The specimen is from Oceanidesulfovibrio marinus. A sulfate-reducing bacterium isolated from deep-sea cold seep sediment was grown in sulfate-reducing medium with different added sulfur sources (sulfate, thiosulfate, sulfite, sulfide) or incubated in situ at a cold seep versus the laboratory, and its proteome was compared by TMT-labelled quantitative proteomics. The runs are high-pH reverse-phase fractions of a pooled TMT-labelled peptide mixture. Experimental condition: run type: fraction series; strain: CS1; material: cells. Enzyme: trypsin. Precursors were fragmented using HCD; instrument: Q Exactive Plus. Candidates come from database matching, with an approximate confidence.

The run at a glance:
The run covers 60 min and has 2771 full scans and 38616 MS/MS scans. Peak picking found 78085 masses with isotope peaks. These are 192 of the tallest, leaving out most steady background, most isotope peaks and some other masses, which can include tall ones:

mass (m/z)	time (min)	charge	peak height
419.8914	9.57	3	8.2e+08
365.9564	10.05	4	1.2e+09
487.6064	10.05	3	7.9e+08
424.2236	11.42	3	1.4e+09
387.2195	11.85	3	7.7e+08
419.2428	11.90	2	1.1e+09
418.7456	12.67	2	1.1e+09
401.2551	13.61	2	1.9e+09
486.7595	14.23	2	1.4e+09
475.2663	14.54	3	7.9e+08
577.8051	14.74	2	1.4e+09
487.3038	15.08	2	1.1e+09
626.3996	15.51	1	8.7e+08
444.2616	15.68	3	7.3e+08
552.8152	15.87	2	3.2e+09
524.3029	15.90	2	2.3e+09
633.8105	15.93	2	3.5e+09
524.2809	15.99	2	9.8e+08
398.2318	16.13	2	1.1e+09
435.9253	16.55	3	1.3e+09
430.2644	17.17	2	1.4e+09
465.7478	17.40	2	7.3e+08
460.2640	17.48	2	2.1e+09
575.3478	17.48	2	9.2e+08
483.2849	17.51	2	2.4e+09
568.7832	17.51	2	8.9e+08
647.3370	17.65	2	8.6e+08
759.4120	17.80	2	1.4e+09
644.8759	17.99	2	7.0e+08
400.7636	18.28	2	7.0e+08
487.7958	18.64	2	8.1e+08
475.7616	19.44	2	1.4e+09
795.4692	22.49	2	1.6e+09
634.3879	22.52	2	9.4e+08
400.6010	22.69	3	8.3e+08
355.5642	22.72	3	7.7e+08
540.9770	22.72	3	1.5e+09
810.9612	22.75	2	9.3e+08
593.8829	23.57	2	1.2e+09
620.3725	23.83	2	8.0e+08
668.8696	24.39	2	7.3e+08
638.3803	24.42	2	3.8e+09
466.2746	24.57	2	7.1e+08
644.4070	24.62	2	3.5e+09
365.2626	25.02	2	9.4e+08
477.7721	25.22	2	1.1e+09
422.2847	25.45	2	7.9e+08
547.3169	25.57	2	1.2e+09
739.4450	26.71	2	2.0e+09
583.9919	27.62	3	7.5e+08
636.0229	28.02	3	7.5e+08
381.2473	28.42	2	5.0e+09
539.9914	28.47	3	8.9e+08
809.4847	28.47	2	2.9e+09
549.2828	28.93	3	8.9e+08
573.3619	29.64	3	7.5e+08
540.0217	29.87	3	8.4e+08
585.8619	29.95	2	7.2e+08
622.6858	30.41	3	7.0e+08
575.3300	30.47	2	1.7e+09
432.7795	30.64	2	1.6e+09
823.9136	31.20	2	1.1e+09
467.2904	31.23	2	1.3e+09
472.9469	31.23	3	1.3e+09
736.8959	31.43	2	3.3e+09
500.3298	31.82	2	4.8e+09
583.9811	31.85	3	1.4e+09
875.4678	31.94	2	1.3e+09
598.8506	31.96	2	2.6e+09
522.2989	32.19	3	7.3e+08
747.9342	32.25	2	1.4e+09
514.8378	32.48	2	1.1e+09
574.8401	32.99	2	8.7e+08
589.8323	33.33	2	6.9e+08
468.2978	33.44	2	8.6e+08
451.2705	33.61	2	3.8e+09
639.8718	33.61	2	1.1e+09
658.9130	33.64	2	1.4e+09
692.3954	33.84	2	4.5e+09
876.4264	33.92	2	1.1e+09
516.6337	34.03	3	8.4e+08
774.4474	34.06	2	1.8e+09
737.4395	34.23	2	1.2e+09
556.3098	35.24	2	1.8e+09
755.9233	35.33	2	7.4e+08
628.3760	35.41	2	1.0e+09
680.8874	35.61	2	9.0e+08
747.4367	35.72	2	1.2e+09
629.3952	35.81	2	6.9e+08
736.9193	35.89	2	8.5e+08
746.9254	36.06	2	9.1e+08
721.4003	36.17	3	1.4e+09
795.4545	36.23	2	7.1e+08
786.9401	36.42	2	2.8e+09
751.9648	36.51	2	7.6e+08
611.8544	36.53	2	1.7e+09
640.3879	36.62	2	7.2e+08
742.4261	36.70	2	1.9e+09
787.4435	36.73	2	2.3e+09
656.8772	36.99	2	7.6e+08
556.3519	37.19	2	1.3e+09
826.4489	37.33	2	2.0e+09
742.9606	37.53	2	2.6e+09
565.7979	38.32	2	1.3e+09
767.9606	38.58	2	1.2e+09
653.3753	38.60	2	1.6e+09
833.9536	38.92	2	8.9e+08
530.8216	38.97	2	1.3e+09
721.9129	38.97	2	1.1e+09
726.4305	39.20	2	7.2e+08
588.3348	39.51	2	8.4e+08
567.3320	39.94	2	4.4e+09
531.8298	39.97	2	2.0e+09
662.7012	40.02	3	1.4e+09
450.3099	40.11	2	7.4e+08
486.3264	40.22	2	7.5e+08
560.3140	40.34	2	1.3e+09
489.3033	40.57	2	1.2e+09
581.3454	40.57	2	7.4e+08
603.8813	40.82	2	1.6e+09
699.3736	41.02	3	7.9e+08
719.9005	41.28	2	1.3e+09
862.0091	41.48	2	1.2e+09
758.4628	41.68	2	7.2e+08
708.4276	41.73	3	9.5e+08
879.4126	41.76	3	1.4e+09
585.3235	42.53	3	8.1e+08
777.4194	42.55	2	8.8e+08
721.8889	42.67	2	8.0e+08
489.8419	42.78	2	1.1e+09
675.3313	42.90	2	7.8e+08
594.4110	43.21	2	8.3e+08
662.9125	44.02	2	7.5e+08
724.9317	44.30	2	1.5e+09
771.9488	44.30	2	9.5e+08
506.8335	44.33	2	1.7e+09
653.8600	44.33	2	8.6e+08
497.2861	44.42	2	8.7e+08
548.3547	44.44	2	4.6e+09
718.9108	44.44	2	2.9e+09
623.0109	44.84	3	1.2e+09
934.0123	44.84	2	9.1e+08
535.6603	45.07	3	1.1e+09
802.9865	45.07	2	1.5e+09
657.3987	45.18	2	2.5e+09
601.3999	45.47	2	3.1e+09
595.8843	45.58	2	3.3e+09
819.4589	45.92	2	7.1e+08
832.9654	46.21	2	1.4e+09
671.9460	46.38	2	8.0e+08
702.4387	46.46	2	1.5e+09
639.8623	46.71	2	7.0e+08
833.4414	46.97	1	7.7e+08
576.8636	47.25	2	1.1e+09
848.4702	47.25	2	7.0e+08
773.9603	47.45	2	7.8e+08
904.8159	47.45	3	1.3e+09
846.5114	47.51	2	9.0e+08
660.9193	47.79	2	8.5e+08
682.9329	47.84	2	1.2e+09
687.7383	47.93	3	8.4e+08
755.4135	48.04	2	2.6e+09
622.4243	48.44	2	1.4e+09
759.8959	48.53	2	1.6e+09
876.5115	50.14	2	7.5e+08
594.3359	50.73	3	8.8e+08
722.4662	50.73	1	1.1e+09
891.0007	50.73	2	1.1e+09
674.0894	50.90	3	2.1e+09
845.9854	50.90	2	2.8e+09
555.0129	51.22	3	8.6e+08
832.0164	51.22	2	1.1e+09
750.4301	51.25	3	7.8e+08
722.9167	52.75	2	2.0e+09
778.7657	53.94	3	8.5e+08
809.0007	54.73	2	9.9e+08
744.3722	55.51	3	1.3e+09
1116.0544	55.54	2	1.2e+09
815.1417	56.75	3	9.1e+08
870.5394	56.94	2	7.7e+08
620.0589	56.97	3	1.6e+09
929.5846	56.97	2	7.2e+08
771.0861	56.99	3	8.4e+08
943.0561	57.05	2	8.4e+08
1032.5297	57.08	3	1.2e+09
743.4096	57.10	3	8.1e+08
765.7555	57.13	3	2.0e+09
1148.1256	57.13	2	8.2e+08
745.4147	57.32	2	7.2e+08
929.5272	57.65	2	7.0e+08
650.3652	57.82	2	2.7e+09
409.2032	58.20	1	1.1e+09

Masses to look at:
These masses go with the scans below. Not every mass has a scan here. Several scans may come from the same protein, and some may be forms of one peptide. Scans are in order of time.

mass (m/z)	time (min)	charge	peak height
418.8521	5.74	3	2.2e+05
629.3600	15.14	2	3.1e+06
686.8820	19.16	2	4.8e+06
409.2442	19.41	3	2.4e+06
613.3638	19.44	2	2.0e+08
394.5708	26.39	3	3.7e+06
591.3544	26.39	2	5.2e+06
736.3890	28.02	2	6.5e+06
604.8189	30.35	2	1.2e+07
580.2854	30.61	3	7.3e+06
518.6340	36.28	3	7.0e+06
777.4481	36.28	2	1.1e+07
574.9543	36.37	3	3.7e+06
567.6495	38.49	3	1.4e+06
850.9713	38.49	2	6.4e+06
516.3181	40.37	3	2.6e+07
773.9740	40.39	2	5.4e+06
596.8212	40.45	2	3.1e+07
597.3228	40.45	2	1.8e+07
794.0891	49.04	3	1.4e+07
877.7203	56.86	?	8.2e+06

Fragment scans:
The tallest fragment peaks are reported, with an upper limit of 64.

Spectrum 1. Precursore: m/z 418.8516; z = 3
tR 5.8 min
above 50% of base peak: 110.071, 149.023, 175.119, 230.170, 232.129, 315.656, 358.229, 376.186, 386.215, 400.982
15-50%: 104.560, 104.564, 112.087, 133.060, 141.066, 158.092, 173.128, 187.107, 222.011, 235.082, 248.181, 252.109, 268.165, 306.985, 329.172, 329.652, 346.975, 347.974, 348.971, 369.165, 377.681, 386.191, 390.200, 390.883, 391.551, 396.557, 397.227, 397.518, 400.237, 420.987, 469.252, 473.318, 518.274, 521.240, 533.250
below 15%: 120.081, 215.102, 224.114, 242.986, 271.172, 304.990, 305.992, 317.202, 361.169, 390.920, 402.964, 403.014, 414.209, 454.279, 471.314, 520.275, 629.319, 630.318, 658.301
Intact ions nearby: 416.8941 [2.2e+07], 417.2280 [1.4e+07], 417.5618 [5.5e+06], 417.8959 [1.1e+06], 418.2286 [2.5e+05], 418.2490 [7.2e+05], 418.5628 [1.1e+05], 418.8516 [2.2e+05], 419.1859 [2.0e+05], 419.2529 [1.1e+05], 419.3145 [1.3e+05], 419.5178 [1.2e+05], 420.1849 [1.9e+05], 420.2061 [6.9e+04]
Assignment: [+229.1629]-C[+57.0215]MHM[+15.9949]AGM[+15.9949]R
Confidence: 90%
Source protein: Phenylacetate-coenzyme A ligase (E8L03_17220, A0ABX6NKJ6)
Fragment annotation:
m/z 175.119: y1
m/z 390.200: b1
m/z 521.240: b2
m/z 658.301: b3
m/z 329.652: b3(2+)
m/z 158.092: y1-NH3
m/z 386.215: y4-CH4SO
m/z 533.250: y5-CH4SO
m/z 397.518: p-CH4SO(3+)
m/z 110.071: Imm-H
m/z 112.087: Imm-R-NH3
m/z 230.170: intact tag

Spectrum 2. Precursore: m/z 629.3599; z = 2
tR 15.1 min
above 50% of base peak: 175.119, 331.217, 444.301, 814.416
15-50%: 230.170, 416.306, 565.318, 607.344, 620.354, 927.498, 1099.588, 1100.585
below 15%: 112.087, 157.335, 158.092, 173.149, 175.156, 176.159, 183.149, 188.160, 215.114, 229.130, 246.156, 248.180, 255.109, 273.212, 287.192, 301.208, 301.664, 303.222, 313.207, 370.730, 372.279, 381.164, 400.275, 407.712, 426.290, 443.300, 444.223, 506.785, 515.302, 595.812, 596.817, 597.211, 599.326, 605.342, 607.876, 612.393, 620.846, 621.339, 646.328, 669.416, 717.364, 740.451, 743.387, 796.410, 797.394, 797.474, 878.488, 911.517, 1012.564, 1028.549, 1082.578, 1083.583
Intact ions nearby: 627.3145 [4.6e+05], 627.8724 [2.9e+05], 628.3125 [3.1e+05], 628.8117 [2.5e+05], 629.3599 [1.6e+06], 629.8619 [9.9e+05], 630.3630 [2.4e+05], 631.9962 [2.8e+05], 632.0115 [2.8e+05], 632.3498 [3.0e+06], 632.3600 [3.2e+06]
Assignment: [+229.1629]-TIPAGAGNTAR
Confidence: 99%
Source protein: Phenylacetate-coenzyme A ligase (E8L03_17220, A0ABX6NKJ6)
Fragment annotation:
m/z 175.119: y1
m/z 246.156: y2
m/z 646.328: y7
m/z 717.364: y8
m/z 814.416: y9
m/z 407.712: y9(2+)
m/z 927.498: y10
m/z 331.217: b1
m/z 444.301: b2
m/z 612.393: b4
m/z 669.416: b5
m/z 740.451: b6
m/z 797.474: b7
m/z 911.517: b8
m/z 1012.564: b9
m/z 158.092: y1-NH3
m/z 229.130: y2-NH3
m/z 444.223: y4-NH3
m/z 796.410: y9-H2O
m/z 797.394: y9-NH3
m/z 426.290: b2-H2O
m/z 303.222: a1
m/z 416.306: a2
m/z 620.354: p-H2O(2+)
m/z 620.846: p-NH3(2+)
m/z 112.087: Imm-R-NH3
m/z 230.170: intact tag

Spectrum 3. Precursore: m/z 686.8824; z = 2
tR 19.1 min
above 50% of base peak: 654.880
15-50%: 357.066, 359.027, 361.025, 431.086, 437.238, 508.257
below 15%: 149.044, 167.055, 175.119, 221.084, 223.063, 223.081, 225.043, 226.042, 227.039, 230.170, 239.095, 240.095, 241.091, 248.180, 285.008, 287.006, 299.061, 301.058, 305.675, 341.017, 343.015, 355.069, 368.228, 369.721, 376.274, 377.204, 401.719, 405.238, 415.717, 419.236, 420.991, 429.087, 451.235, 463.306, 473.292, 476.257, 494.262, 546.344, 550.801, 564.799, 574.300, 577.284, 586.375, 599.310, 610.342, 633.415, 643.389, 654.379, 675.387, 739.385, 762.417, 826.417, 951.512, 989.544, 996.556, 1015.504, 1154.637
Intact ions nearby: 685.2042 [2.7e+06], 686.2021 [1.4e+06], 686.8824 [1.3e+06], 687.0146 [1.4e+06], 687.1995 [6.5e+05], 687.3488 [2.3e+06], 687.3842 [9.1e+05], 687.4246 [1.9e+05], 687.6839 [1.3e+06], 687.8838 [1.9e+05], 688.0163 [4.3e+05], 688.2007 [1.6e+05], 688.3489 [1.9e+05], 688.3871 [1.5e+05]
Assignment: [+229.1629]-M[+15.9949]AYEGTVK[+229.1629]
Confidence: 90%
Source protein: Cold-shock protein (DQK91_08960, A0A6P1ZIP8)
Fragment annotation:
m/z 376.274: y1
m/z 633.415: y4
m/z 996.556: y7
m/z 377.204: b1
m/z 654.880: p-CH4SO(2+)
m/z 230.170: intact tag

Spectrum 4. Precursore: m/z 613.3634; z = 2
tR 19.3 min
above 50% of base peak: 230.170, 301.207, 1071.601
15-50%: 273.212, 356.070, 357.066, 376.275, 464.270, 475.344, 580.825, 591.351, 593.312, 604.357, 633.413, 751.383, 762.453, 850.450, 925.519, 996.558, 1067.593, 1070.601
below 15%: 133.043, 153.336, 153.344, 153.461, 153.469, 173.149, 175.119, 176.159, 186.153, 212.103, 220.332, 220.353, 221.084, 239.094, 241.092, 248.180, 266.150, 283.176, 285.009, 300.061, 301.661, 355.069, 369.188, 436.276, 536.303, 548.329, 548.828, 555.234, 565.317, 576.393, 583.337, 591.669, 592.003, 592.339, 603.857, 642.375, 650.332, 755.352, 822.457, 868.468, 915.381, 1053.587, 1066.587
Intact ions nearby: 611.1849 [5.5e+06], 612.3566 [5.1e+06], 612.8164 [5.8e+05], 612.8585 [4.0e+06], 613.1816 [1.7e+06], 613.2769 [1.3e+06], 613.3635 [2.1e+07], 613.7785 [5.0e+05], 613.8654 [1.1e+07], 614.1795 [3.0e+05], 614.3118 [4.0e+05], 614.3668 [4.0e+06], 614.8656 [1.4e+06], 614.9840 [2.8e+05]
Assignment: [+229.1629]-AYEGTVK[+229.1629]
Confidence: 99%
Source protein: Cold-shock protein (DQK91_08960, A0A6P1ZIP8)
Fragment annotation:
m/z 376.275: y1
m/z 475.344: y2
m/z 576.393: y3
m/z 633.413: y4
m/z 762.453: y5
m/z 925.519: y6
m/z 301.207: b1
m/z 464.270: b2
m/z 593.312: b3
m/z 650.332: b4
m/z 751.383: b5
m/z 850.450: b6
m/z 273.212: a1
m/z 436.276: a2
m/z 565.317: a3
m/z 822.457: a6
m/z 604.357: p-H2O(2+)
m/z 230.170: intact tag

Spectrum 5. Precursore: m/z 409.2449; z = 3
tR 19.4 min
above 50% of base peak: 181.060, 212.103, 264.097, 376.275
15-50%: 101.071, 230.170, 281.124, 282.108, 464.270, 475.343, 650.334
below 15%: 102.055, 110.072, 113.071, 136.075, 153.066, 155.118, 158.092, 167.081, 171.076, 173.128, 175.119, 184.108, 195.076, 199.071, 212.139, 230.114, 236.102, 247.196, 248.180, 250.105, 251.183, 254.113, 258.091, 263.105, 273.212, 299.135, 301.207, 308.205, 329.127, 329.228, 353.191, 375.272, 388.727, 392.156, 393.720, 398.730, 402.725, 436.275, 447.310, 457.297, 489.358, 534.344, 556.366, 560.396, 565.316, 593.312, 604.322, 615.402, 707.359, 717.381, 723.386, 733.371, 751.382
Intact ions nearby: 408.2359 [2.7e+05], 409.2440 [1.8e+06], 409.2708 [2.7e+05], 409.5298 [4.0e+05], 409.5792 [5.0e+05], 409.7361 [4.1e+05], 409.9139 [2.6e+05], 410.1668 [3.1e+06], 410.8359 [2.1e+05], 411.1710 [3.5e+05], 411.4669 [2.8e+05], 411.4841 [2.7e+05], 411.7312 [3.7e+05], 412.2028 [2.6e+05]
Same neutral mass as scan 4, at another charge and at about the same time. The peaks in common include that scan's b1, b2, b3, b4, b5, y1 and y2.
Assignment: [+229.1629]-AYEGTVK[+229.1629]
Confidence: 99%
Source protein: Cold-shock protein (DQK91_08960, A0A6P1ZIP8)
Fragment annotation:
m/z 376.275: y1
m/z 475.343: y2
m/z 301.207: b1
m/z 464.270: b2
m/z 593.312: b3
m/z 650.334: b4
m/z 751.382: b5
m/z 615.402: y4-H2O
m/z 308.205: y4-H2O(2+)
m/z 733.371: b5-H2O
m/z 273.212: a1
m/z 436.275: a2
m/z 565.316: a3
m/z 723.386: a5
m/z 102.055: Imm-E
m/z 136.075: Imm-Y
m/z 230.170: intact tag

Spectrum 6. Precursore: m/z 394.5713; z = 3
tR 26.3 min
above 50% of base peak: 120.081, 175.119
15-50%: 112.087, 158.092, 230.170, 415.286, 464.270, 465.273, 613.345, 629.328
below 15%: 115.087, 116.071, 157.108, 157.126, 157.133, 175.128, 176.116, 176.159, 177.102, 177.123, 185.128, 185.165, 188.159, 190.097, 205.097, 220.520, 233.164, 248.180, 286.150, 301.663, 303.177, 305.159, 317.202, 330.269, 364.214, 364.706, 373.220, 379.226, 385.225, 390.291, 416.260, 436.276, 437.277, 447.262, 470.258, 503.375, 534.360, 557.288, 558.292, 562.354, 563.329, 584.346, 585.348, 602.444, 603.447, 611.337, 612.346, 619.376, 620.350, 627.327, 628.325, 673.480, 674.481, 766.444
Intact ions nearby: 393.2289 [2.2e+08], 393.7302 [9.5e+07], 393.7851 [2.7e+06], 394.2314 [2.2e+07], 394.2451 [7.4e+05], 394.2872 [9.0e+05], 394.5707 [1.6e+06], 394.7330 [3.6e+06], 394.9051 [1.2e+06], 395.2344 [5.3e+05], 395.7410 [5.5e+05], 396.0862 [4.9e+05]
Assignment: K[+229.1629]GFGFIQR
Confidence: 85%
Source protein: Cold-shock protein (DQK91_08960, A0A6P1ZIP8)
Fragment annotation:
m/z 175.119: y1
m/z 303.177: y2
m/z 416.260: y3
m/z 563.329: y4
m/z 620.350: y5
m/z 415.286: b2
m/z 562.354: b3
m/z 619.376: b4
m/z 766.444: b5
m/z 157.108: y1-H2O
m/z 158.092: y1-NH3
m/z 286.150: y2-NH3
m/z 330.269: a1
m/z 534.360: a3
m/z 177.102: GF-CO internal
m/z 205.097: GF internal
m/z 112.087: Imm-R-NH3
m/z 120.081: Imm-F
m/z 230.170: intact tag

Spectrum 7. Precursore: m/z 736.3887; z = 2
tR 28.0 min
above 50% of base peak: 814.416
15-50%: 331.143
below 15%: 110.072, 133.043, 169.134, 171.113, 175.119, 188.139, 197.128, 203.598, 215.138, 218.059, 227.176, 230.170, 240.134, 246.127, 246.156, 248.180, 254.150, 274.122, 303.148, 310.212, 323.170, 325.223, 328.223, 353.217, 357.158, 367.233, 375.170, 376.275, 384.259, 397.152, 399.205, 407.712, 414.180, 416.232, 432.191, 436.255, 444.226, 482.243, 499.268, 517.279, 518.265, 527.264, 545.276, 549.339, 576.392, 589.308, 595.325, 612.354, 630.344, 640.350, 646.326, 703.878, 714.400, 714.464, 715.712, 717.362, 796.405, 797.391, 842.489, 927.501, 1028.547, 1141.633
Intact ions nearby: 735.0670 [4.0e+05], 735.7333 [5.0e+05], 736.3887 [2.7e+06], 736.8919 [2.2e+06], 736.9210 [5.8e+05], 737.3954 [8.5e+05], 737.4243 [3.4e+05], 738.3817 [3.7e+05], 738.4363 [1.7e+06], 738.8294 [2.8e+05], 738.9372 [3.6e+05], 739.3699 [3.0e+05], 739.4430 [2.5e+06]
Relative to scan 2, this peptide measures about 214.06 Da heavier. Shared peaks include that scan's y1, y2, y7, y8, y9, y9(2+) and y10. Moved by the same mass: scan 2's b1 to 545.276 (b5 here).
Assignment: LGC[+57.0215]LTIPAGAGNTAR
Confidence: 99%
Source protein: Phenylacetate-coenzyme A ligase (E8L03_17220, A0ABX6NKJ6)
Fragment annotation:
m/z 175.119: y1
m/z 246.156: y2
m/z 518.265: y5
m/z 589.308: y6
m/z 646.326: y7
m/z 717.362: y8
m/z 814.416: y9
m/z 407.712: y9(2+)
m/z 927.501: y10
m/z 1028.547: y11
m/z 1141.633: y12
m/z 171.113: b2
m/z 331.143: b3
m/z 444.226: b4
m/z 545.276: b5
m/z 796.405: y9-H2O
m/z 797.391: y9-NH3
m/z 527.264: b5-H2O
m/z 640.350: b6-H2O
m/z 303.148: a3
m/z 416.232: a4
m/z 517.279: a5
m/z 197.128: LT-H2O internal
m/z 215.138: LT internal
m/z 218.059: GC[+57.0215] internal
m/z 246.127: C[+57.0215]L-CO internal
m/z 274.122: C[+57.0215]L internal
m/z 310.212: LTI-H2O internal
m/z 328.223: LTI internal
m/z 357.158: C[+57.0215]LT-H2O internal
m/z 375.170: C[+57.0215]LT internal
m/z 432.191: GC[+57.0215]LT internal
m/z 133.043: Imm-C(cam)

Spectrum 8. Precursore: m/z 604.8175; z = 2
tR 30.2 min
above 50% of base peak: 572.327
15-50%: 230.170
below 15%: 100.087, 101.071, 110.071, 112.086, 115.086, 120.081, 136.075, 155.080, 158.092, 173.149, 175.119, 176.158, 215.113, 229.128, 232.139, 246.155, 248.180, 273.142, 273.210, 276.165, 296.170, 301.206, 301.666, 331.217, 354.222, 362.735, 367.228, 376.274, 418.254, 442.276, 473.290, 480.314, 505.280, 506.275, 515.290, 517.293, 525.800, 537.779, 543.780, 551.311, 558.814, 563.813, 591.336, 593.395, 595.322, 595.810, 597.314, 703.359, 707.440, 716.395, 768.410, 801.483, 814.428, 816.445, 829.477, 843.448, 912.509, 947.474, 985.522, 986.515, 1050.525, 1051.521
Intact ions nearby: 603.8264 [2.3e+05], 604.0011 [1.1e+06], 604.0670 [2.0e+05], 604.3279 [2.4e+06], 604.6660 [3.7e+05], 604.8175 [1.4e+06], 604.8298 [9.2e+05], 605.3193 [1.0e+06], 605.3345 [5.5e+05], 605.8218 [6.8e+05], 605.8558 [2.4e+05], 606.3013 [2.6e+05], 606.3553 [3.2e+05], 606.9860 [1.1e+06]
Assignment: [+229.1629]-TWADLM[+15.9949]AR
Confidence: 90%
Source protein: Phenylacetate-coenzyme A ligase (E8L03_17220, A0ABX6NKJ6)
Fragment annotation:
m/z 175.119: y1
m/z 246.155: y2
m/z 506.275: y4
m/z 331.217: b1
m/z 517.293: b2
m/z 703.359: b4
m/z 816.445: b5
m/z 158.092: y1-NH3
m/z 229.128: y2-NH3
m/z 442.276: y4-CH4SO
m/z 595.810: p-H2O(2+)
m/z 112.086: Imm-R-NH3
m/z 230.170: intact tag

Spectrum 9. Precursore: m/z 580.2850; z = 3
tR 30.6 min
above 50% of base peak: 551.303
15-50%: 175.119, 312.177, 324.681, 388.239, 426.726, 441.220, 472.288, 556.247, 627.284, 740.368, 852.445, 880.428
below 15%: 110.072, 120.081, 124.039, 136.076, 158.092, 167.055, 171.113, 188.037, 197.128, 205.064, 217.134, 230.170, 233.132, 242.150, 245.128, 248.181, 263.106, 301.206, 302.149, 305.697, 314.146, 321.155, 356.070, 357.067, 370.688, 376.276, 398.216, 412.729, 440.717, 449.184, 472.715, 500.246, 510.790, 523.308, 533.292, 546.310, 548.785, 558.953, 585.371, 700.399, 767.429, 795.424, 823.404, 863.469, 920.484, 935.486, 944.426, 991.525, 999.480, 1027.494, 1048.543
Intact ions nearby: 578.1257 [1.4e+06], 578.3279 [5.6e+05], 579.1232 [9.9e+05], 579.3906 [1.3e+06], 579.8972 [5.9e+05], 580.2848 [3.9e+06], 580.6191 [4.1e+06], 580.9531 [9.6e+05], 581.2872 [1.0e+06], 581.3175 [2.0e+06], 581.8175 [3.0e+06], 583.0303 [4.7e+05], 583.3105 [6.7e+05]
Assignment: [+229.1629]-ASYPFGM[+15.9949]LADEHR
Confidence: 99%
Source protein: Phenylacetate-coenzyme A ligase (E8L03_17220, A0ABX6NKJ6)
Fragment annotation:
m/z 175.119: y1
m/z 312.177: y2
m/z 441.220: y3
m/z 556.247: y4
m/z 627.284: y5
m/z 314.146: y5(2+)
m/z 740.368: y6
m/z 370.688: y6(2+)
m/z 944.426: y8
m/z 472.715: y8(2+)
m/z 301.206: b1
m/z 388.239: b2
m/z 551.303: b3
m/z 795.424: b5
m/z 852.445: b6
m/z 999.480: b7
m/z 158.092: y1-NH3
m/z 823.404: y7-CH4SO
m/z 880.428: y8-CH4SO
m/z 440.717: y8-CH4SO(2+)
m/z 1027.494: y9-CH4SO
m/z 533.292: b3-H2O
m/z 935.486: b7-CH4SO
m/z 523.308: a3
m/z 767.429: a5
m/z 558.953: p-CH4SO(3+)
m/z 205.064: GM[+15.9949] internal
m/z 217.134: PF-CO internal
m/z 245.128: PF internal
m/z 302.149: PFG internal
m/z 449.184: PFGM[+15.9949] internal
m/z 110.072: Imm-H
m/z 120.081: Imm-F
m/z 136.076: Imm-Y
m/z 230.170: intact tag

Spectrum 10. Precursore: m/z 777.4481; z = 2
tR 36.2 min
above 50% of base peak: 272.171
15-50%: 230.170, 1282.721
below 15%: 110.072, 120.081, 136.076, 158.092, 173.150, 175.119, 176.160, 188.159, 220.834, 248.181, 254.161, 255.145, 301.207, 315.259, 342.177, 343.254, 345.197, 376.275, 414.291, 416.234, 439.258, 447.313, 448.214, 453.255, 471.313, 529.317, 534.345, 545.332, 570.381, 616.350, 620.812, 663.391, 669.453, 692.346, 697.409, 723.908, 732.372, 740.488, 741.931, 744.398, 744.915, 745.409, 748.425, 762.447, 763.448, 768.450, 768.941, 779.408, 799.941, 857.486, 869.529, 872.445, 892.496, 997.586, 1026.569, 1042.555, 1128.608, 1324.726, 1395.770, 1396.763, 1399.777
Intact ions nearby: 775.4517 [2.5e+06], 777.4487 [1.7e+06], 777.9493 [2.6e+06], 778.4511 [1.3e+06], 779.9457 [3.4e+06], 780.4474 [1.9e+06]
Assignment: [+229.1629]-LAGVVAEQGLDPR
Confidence: 99%
Source protein: Phenylacetate-coenzyme A ligase (E8L03_17220, A0ABX6NKJ6)
Fragment annotation:
m/z 175.119: y1
m/z 272.171: y2
m/z 343.254: b1
m/z 414.291: b2
m/z 471.313: b3
m/z 570.381: b4
m/z 669.453: b5
m/z 740.488: b6
m/z 869.529: b7
m/z 997.586: b8
m/z 1282.721: b11
m/z 158.092: y1-NH3
m/z 254.161: y2-H2O
m/z 255.145: y2-NH3
m/z 315.259: a1
m/z 230.170: intact tag

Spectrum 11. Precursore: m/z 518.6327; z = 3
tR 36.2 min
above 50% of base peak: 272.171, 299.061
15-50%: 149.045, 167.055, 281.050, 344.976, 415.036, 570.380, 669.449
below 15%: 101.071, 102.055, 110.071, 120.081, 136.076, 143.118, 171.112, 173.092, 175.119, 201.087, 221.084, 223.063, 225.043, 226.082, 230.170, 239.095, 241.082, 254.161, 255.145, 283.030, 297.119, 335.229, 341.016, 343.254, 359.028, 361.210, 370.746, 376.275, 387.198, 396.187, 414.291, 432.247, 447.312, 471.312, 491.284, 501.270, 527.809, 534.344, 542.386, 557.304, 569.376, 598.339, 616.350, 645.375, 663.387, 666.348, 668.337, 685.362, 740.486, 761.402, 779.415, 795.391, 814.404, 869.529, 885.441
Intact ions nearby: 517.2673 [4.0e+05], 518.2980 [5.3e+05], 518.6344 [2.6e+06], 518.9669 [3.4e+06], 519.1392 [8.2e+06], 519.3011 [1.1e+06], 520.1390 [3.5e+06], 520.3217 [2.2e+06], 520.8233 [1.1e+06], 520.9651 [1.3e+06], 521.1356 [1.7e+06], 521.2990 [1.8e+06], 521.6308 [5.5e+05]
Same neutral mass as scan 10, at another charge and at about the same time. Shared peaks include that scan's b2, b3, b4, b5, b6, b7, y1 and y2.
Assignment: [+229.1629]-LAGVVAEQGLDPR
Confidence: 99%
Source protein: Phenylacetate-coenzyme A ligase (E8L03_17220, A0ABX6NKJ6)
Fragment annotation:
m/z 175.119: y1
m/z 272.171: y2
m/z 387.198: y3
m/z 557.304: y5
m/z 685.362: y6
m/z 814.404: y7
m/z 885.441: y8
m/z 343.254: b1
m/z 414.291: b2
m/z 471.312: b3
m/z 570.380: b4
m/z 669.449: b5
m/z 740.486: b6
m/z 869.529: b7
m/z 254.161: y2-H2O
m/z 255.145: y2-NH3
m/z 668.337: y6-NH3
m/z 542.386: a4
m/z 101.071: Imm-Q
m/z 102.055: Imm-E
m/z 230.170: intact tag

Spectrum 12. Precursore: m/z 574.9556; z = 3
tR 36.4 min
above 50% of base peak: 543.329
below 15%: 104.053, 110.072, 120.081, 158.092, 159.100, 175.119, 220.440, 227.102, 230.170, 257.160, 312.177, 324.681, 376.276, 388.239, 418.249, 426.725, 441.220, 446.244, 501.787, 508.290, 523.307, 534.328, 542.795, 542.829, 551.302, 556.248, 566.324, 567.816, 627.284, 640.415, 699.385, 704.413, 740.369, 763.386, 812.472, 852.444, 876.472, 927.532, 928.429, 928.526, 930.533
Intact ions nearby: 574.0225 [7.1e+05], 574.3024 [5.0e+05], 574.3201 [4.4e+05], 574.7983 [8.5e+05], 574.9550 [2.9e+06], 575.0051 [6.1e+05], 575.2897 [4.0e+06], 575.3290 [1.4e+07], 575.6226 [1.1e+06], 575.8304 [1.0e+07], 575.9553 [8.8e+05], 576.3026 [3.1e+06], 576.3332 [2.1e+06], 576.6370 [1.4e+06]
Relative to scan 9, the neutral mass is about 15.99 Da lighter. Recurring here: that scan's b3, b6, y1, y2, y3, y4, y5 and y6. Shifted by that mass: scan 9's y8 to 928.429.
Assignment: [+229.1629]-ASYPFGMLADEHR
Confidence: 99%
Source protein: Phenylacetate-coenzyme A ligase (E8L03_17220, A0ABX6NKJ6)
Fragment annotation:
m/z 175.119: y1
m/z 312.177: y2
m/z 441.220: y3
m/z 556.248: y4
m/z 627.284: y5
m/z 740.369: y6
m/z 928.429: y8
m/z 388.239: b2
m/z 551.302: b3
m/z 852.444: b6
m/z 158.092: y1-NH3
m/z 523.307: a3
m/z 104.053: Imm-M
m/z 110.072: Imm-H
m/z 120.081: Imm-F
m/z 230.170: intact tag

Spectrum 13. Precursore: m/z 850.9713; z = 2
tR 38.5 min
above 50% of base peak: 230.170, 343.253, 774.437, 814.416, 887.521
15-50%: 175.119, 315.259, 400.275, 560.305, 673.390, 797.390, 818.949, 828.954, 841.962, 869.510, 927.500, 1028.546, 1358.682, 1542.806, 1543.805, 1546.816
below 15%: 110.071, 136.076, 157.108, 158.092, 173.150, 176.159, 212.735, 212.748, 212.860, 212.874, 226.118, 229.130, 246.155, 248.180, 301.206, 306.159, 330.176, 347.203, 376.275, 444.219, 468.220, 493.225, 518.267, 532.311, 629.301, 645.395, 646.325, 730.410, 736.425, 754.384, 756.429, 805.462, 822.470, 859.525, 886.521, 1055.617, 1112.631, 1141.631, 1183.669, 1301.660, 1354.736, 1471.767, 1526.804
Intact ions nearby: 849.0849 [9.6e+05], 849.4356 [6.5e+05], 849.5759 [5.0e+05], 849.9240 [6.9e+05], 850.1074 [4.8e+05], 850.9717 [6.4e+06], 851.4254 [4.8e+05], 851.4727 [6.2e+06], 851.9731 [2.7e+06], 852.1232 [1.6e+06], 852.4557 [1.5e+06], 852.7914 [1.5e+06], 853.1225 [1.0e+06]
Relative to scan 7, this peptide measures about 229.17 Da heavier. Recurring here: scan 7's y1, y2, y5, y7, y9, y10, y11 and y12. Shifted by that mass: that scan's b2 to 400.275, b3 to 560.305, b4 to 673.390, b5 to 774.437.
Assignment: [+229.1629]-LGC[+57.0215]LTIPAGAGNTAR
Confidence: 99%
Source protein: Phenylacetate-coenzyme A ligase (E8L03_17220, A0ABX6NKJ6)
Fragment annotation:
m/z 175.119: y1
m/z 246.155: y2
m/z 347.203: y3
m/z 518.267: y5
m/z 646.325: y7
m/z 814.416: y9
m/z 927.500: y10
m/z 1028.546: y11
m/z 1141.631: y12
m/z 1301.660: y13
m/z 1358.682: y14
m/z 343.253: b1
m/z 400.275: b2
m/z 560.305: b3
m/z 673.390: b4
m/z 774.437: b5
m/z 887.521: b6
m/z 1055.617: b8
m/z 1112.631: b9
m/z 1183.669: b10
m/z 1354.736: b12
m/z 1526.804: b14
m/z 157.108: y1-H2O
m/z 158.092: y1-NH3
m/z 229.130: y2-NH3
m/z 330.176: y3-NH3
m/z 444.219: y4-NH3
m/z 629.301: y7-NH3
m/z 797.390: y9-NH3
m/z 756.429: b5-H2O
m/z 869.510: b6-H2O
m/z 315.259: a1
m/z 532.311: a3
m/z 645.395: a4
m/z 859.525: a6
m/z 841.962: p-H2O(2+)
m/z 226.118: PAG internal
m/z 468.220: PAGAGN internal
m/z 230.170: intact tag

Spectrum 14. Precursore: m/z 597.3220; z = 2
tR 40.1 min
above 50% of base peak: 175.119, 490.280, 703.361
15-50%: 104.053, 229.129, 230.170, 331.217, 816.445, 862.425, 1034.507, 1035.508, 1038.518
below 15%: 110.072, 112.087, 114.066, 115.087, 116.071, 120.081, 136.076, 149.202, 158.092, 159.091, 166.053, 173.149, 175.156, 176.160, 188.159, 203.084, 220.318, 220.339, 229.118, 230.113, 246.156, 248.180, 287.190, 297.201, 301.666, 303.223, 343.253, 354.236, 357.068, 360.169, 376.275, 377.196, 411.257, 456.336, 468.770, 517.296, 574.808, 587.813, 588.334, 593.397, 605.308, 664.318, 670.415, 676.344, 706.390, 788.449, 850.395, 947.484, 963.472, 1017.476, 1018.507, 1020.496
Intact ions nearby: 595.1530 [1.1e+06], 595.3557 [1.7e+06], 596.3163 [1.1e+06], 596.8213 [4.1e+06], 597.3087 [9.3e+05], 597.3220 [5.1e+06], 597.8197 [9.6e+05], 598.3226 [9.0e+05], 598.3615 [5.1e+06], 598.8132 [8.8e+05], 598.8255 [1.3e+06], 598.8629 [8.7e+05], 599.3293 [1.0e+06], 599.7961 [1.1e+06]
Assignment: [+229.1629]-TWADLMAR as its M+1 isotope
Confidence: 99%
Source protein: Phenylacetate-coenzyme A ligase (E8L03_17220, A0ABX6NKJ6)
Fragment annotation:
m/z 175.119: y1
m/z 246.156: y2
m/z 377.196: y3
m/z 490.280: y4
m/z 605.308: y5
m/z 676.344: y6
m/z 862.425: y7
m/z 331.217: b1
m/z 517.296: b2
m/z 588.334: b3
m/z 703.361: b4
m/z 816.445: b5
m/z 947.484: b6
m/z 158.092: y1-NH3
m/z 229.129: y2-NH3
m/z 360.169: y3-NH3
m/z 303.223: a1
m/z 788.449: a5
m/z 587.813: p-H2O(2+)
m/z 203.084: MA internal
m/z 229.118: DL internal
m/z 104.053: Imm-M
m/z 112.087: Imm-R-NH3
m/z 159.091: Imm-W
m/z 230.170: intact tag

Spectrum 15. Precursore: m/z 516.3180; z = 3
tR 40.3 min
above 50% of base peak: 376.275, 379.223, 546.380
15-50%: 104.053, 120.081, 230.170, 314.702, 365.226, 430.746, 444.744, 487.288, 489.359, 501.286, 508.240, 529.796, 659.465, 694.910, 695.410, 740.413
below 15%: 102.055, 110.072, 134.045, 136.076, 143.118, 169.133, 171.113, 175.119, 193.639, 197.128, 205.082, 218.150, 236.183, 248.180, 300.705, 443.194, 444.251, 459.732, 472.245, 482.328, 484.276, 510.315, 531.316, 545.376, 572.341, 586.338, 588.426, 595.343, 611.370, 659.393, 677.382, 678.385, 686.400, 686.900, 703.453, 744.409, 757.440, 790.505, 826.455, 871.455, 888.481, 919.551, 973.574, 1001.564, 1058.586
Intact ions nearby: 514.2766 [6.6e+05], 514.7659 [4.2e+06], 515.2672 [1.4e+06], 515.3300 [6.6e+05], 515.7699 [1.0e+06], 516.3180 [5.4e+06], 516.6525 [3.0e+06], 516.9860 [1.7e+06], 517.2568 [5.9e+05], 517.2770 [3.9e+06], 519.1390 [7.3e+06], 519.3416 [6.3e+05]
Assignment: [+229.1629]-RIEEMLGLK[+229.1629]
Confidence: 99%
Source protein: Phenylacetate-coenzyme A ligase (E8L03_17220, A0ABX6NKJ6)
Fragment annotation:
m/z 376.275: y1
m/z 489.359: y2
m/z 546.380: y3
m/z 659.465: y4
m/z 790.505: y5
m/z 919.551: y6
m/z 193.639: b1(2+)
m/z 314.702: b3(2+)
m/z 757.440: b4
m/z 379.223: b4(2+)
m/z 888.481: b5
m/z 444.744: b5(2+)
m/z 1001.564: b6
m/z 501.286: b6(2+)
m/z 1058.586: b7
m/z 529.796: b7(2+)
m/z 586.338: b8(2+)
m/z 572.341: y8-H2O(2+)
m/z 482.328: b2-NH3
m/z 611.370: b3-NH3
m/z 740.413: b4-NH3
m/z 871.455: b5-NH3
m/z 973.574: a6
m/z 510.315: p-H2O(3+)
m/z 143.118: LG-CO internal
m/z 171.113: LG internal
m/z 102.055: Imm-E
m/z 104.053: Imm-M
m/z 230.170: intact tag

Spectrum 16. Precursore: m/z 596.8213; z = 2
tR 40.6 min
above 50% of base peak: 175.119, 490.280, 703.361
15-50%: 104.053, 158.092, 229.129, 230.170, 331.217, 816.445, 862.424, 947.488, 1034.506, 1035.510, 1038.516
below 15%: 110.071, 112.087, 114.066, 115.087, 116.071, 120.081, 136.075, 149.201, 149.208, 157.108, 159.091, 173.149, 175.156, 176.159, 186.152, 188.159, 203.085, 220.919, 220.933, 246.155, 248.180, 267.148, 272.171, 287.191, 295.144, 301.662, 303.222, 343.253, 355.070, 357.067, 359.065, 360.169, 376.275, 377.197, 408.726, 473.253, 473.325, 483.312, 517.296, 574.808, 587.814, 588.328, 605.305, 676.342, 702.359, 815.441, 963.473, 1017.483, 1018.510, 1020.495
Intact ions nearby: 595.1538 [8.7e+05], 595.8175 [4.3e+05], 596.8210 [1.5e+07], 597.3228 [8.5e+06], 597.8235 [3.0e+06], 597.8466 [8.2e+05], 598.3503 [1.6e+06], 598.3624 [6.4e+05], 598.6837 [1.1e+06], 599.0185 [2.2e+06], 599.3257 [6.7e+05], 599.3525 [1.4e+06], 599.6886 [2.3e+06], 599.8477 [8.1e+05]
Compared with scan 8, the neutral mass is about 15.99 Da lighter. Shared peaks include that scan's b1, b2, b4, b5, y1 and y2. Moved by the same mass: scan 8's y4 to 490.280.
Assignment: [+229.1629]-TWADLMAR
Confidence: 99%
Source protein: Phenylacetate-coenzyme A ligase (E8L03_17220, A0ABX6NKJ6)
Fragment annotation:
m/z 175.119: y1
m/z 246.155: y2
m/z 377.197: y3
m/z 490.280: y4
m/z 605.305: y5
m/z 676.342: y6
m/z 862.424: y7
m/z 331.217: b1
m/z 517.296: b2
m/z 588.328: b3
m/z 703.361: b4
m/z 816.445: b5
m/z 947.488: b6
m/z 157.108: y1-H2O
m/z 158.092: y1-NH3
m/z 229.129: y2-NH3
m/z 360.169: y3-NH3
m/z 473.253: y4-NH3
m/z 303.222: a1
m/z 587.814: p-H2O(2+)
m/z 203.085: MA internal
m/z 104.053: Imm-M
m/z 112.087: Imm-R-NH3
m/z 159.091: Imm-W
m/z 230.170: intact tag

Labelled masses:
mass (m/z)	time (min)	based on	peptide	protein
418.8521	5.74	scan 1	[+229.1629]-C[+57.0215]MHM[+15.9949]AGM[+15.9949]R	Phenylacetate-coenzyme A ligase (A0ABX6NKJ6)
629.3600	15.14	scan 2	[+229.1629]-TIPAGAGNTAR	Phenylacetate-coenzyme A ligase (A0ABX6NKJ6)
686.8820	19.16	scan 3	[+229.1629]-M[+15.9949]AYEGTVK[+229.1629]	Cold-shock protein (A0A6P1ZIP8)
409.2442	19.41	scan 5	[+229.1629]-AYEGTVK[+229.1629]	Cold-shock protein (A0A6P1ZIP8)
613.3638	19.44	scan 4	[+229.1629]-AYEGTVK[+229.1629]	Cold-shock protein (A0A6P1ZIP8)
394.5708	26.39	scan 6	K[+229.1629]GFGFIQR	Cold-shock protein (A0A6P1ZIP8)
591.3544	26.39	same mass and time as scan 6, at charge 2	K[+229.1629]GFGFIQR	Cold-shock protein (A0A6P1ZIP8)
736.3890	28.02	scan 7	LGC[+57.0215]LTIPAGAGNTAR	Phenylacetate-coenzyme A ligase (A0ABX6NKJ6)
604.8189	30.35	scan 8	[+229.1629]-TWADLM[+15.9949]AR	Phenylacetate-coenzyme A ligase (A0ABX6NKJ6)
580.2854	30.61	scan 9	[+229.1629]-ASYPFGM[+15.9949]LADEHR	Phenylacetate-coenzyme A ligase (A0ABX6NKJ6)
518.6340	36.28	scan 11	[+229.1629]-LAGVVAEQGLDPR	Phenylacetate-coenzyme A ligase (A0ABX6NKJ6)
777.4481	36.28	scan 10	[+229.1629]-LAGVVAEQGLDPR	Phenylacetate-coenzyme A ligase (A0ABX6NKJ6)
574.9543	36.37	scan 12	[+229.1629]-ASYPFGMLADEHR	Phenylacetate-coenzyme A ligase (A0ABX6NKJ6)
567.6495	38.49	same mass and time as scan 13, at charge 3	[+229.1629]-LGC[+57.0215]LTIPAGAGNTAR	Phenylacetate-coenzyme A ligase (A0ABX6NKJ6)
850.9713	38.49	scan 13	[+229.1629]-LGC[+57.0215]LTIPAGAGNTAR	Phenylacetate-coenzyme A ligase (A0ABX6NKJ6)
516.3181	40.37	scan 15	[+229.1629]-RIEEMLGLK[+229.1629]	Phenylacetate-coenzyme A ligase (A0ABX6NKJ6)
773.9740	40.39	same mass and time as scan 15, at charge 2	[+229.1629]-RIEEMLGLK[+229.1629]	Phenylacetate-coenzyme A ligase (A0ABX6NKJ6)
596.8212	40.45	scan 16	[+229.1629]-TWADLMAR	Phenylacetate-coenzyme A ligase (A0ABX6NKJ6)
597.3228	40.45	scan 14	[+229.1629]-TWADLMAR as its M+1 isotope	Phenylacetate-coenzyme A ligase (A0ABX6NKJ6)
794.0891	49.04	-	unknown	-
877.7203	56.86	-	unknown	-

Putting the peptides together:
- Scans 1, 2, 7, 8, 9, 10, 11, 12, 13, 14, 15 and 16: 7 peptides of Phenylacetate-coenzyme A ligase (E8L03_17220, A0ABX6NKJ6). These scans cover residues 69-81, 108-123, 150-164, 187-199 and 220-228 of its 433 residues.
- Scans 3, 4, 5 and 6: 3 peptides of Cold-shock protein (DQK91_08960, A0A6P1ZIP8). These scans cover residues 1-8 and 14-21 of its 67 residues.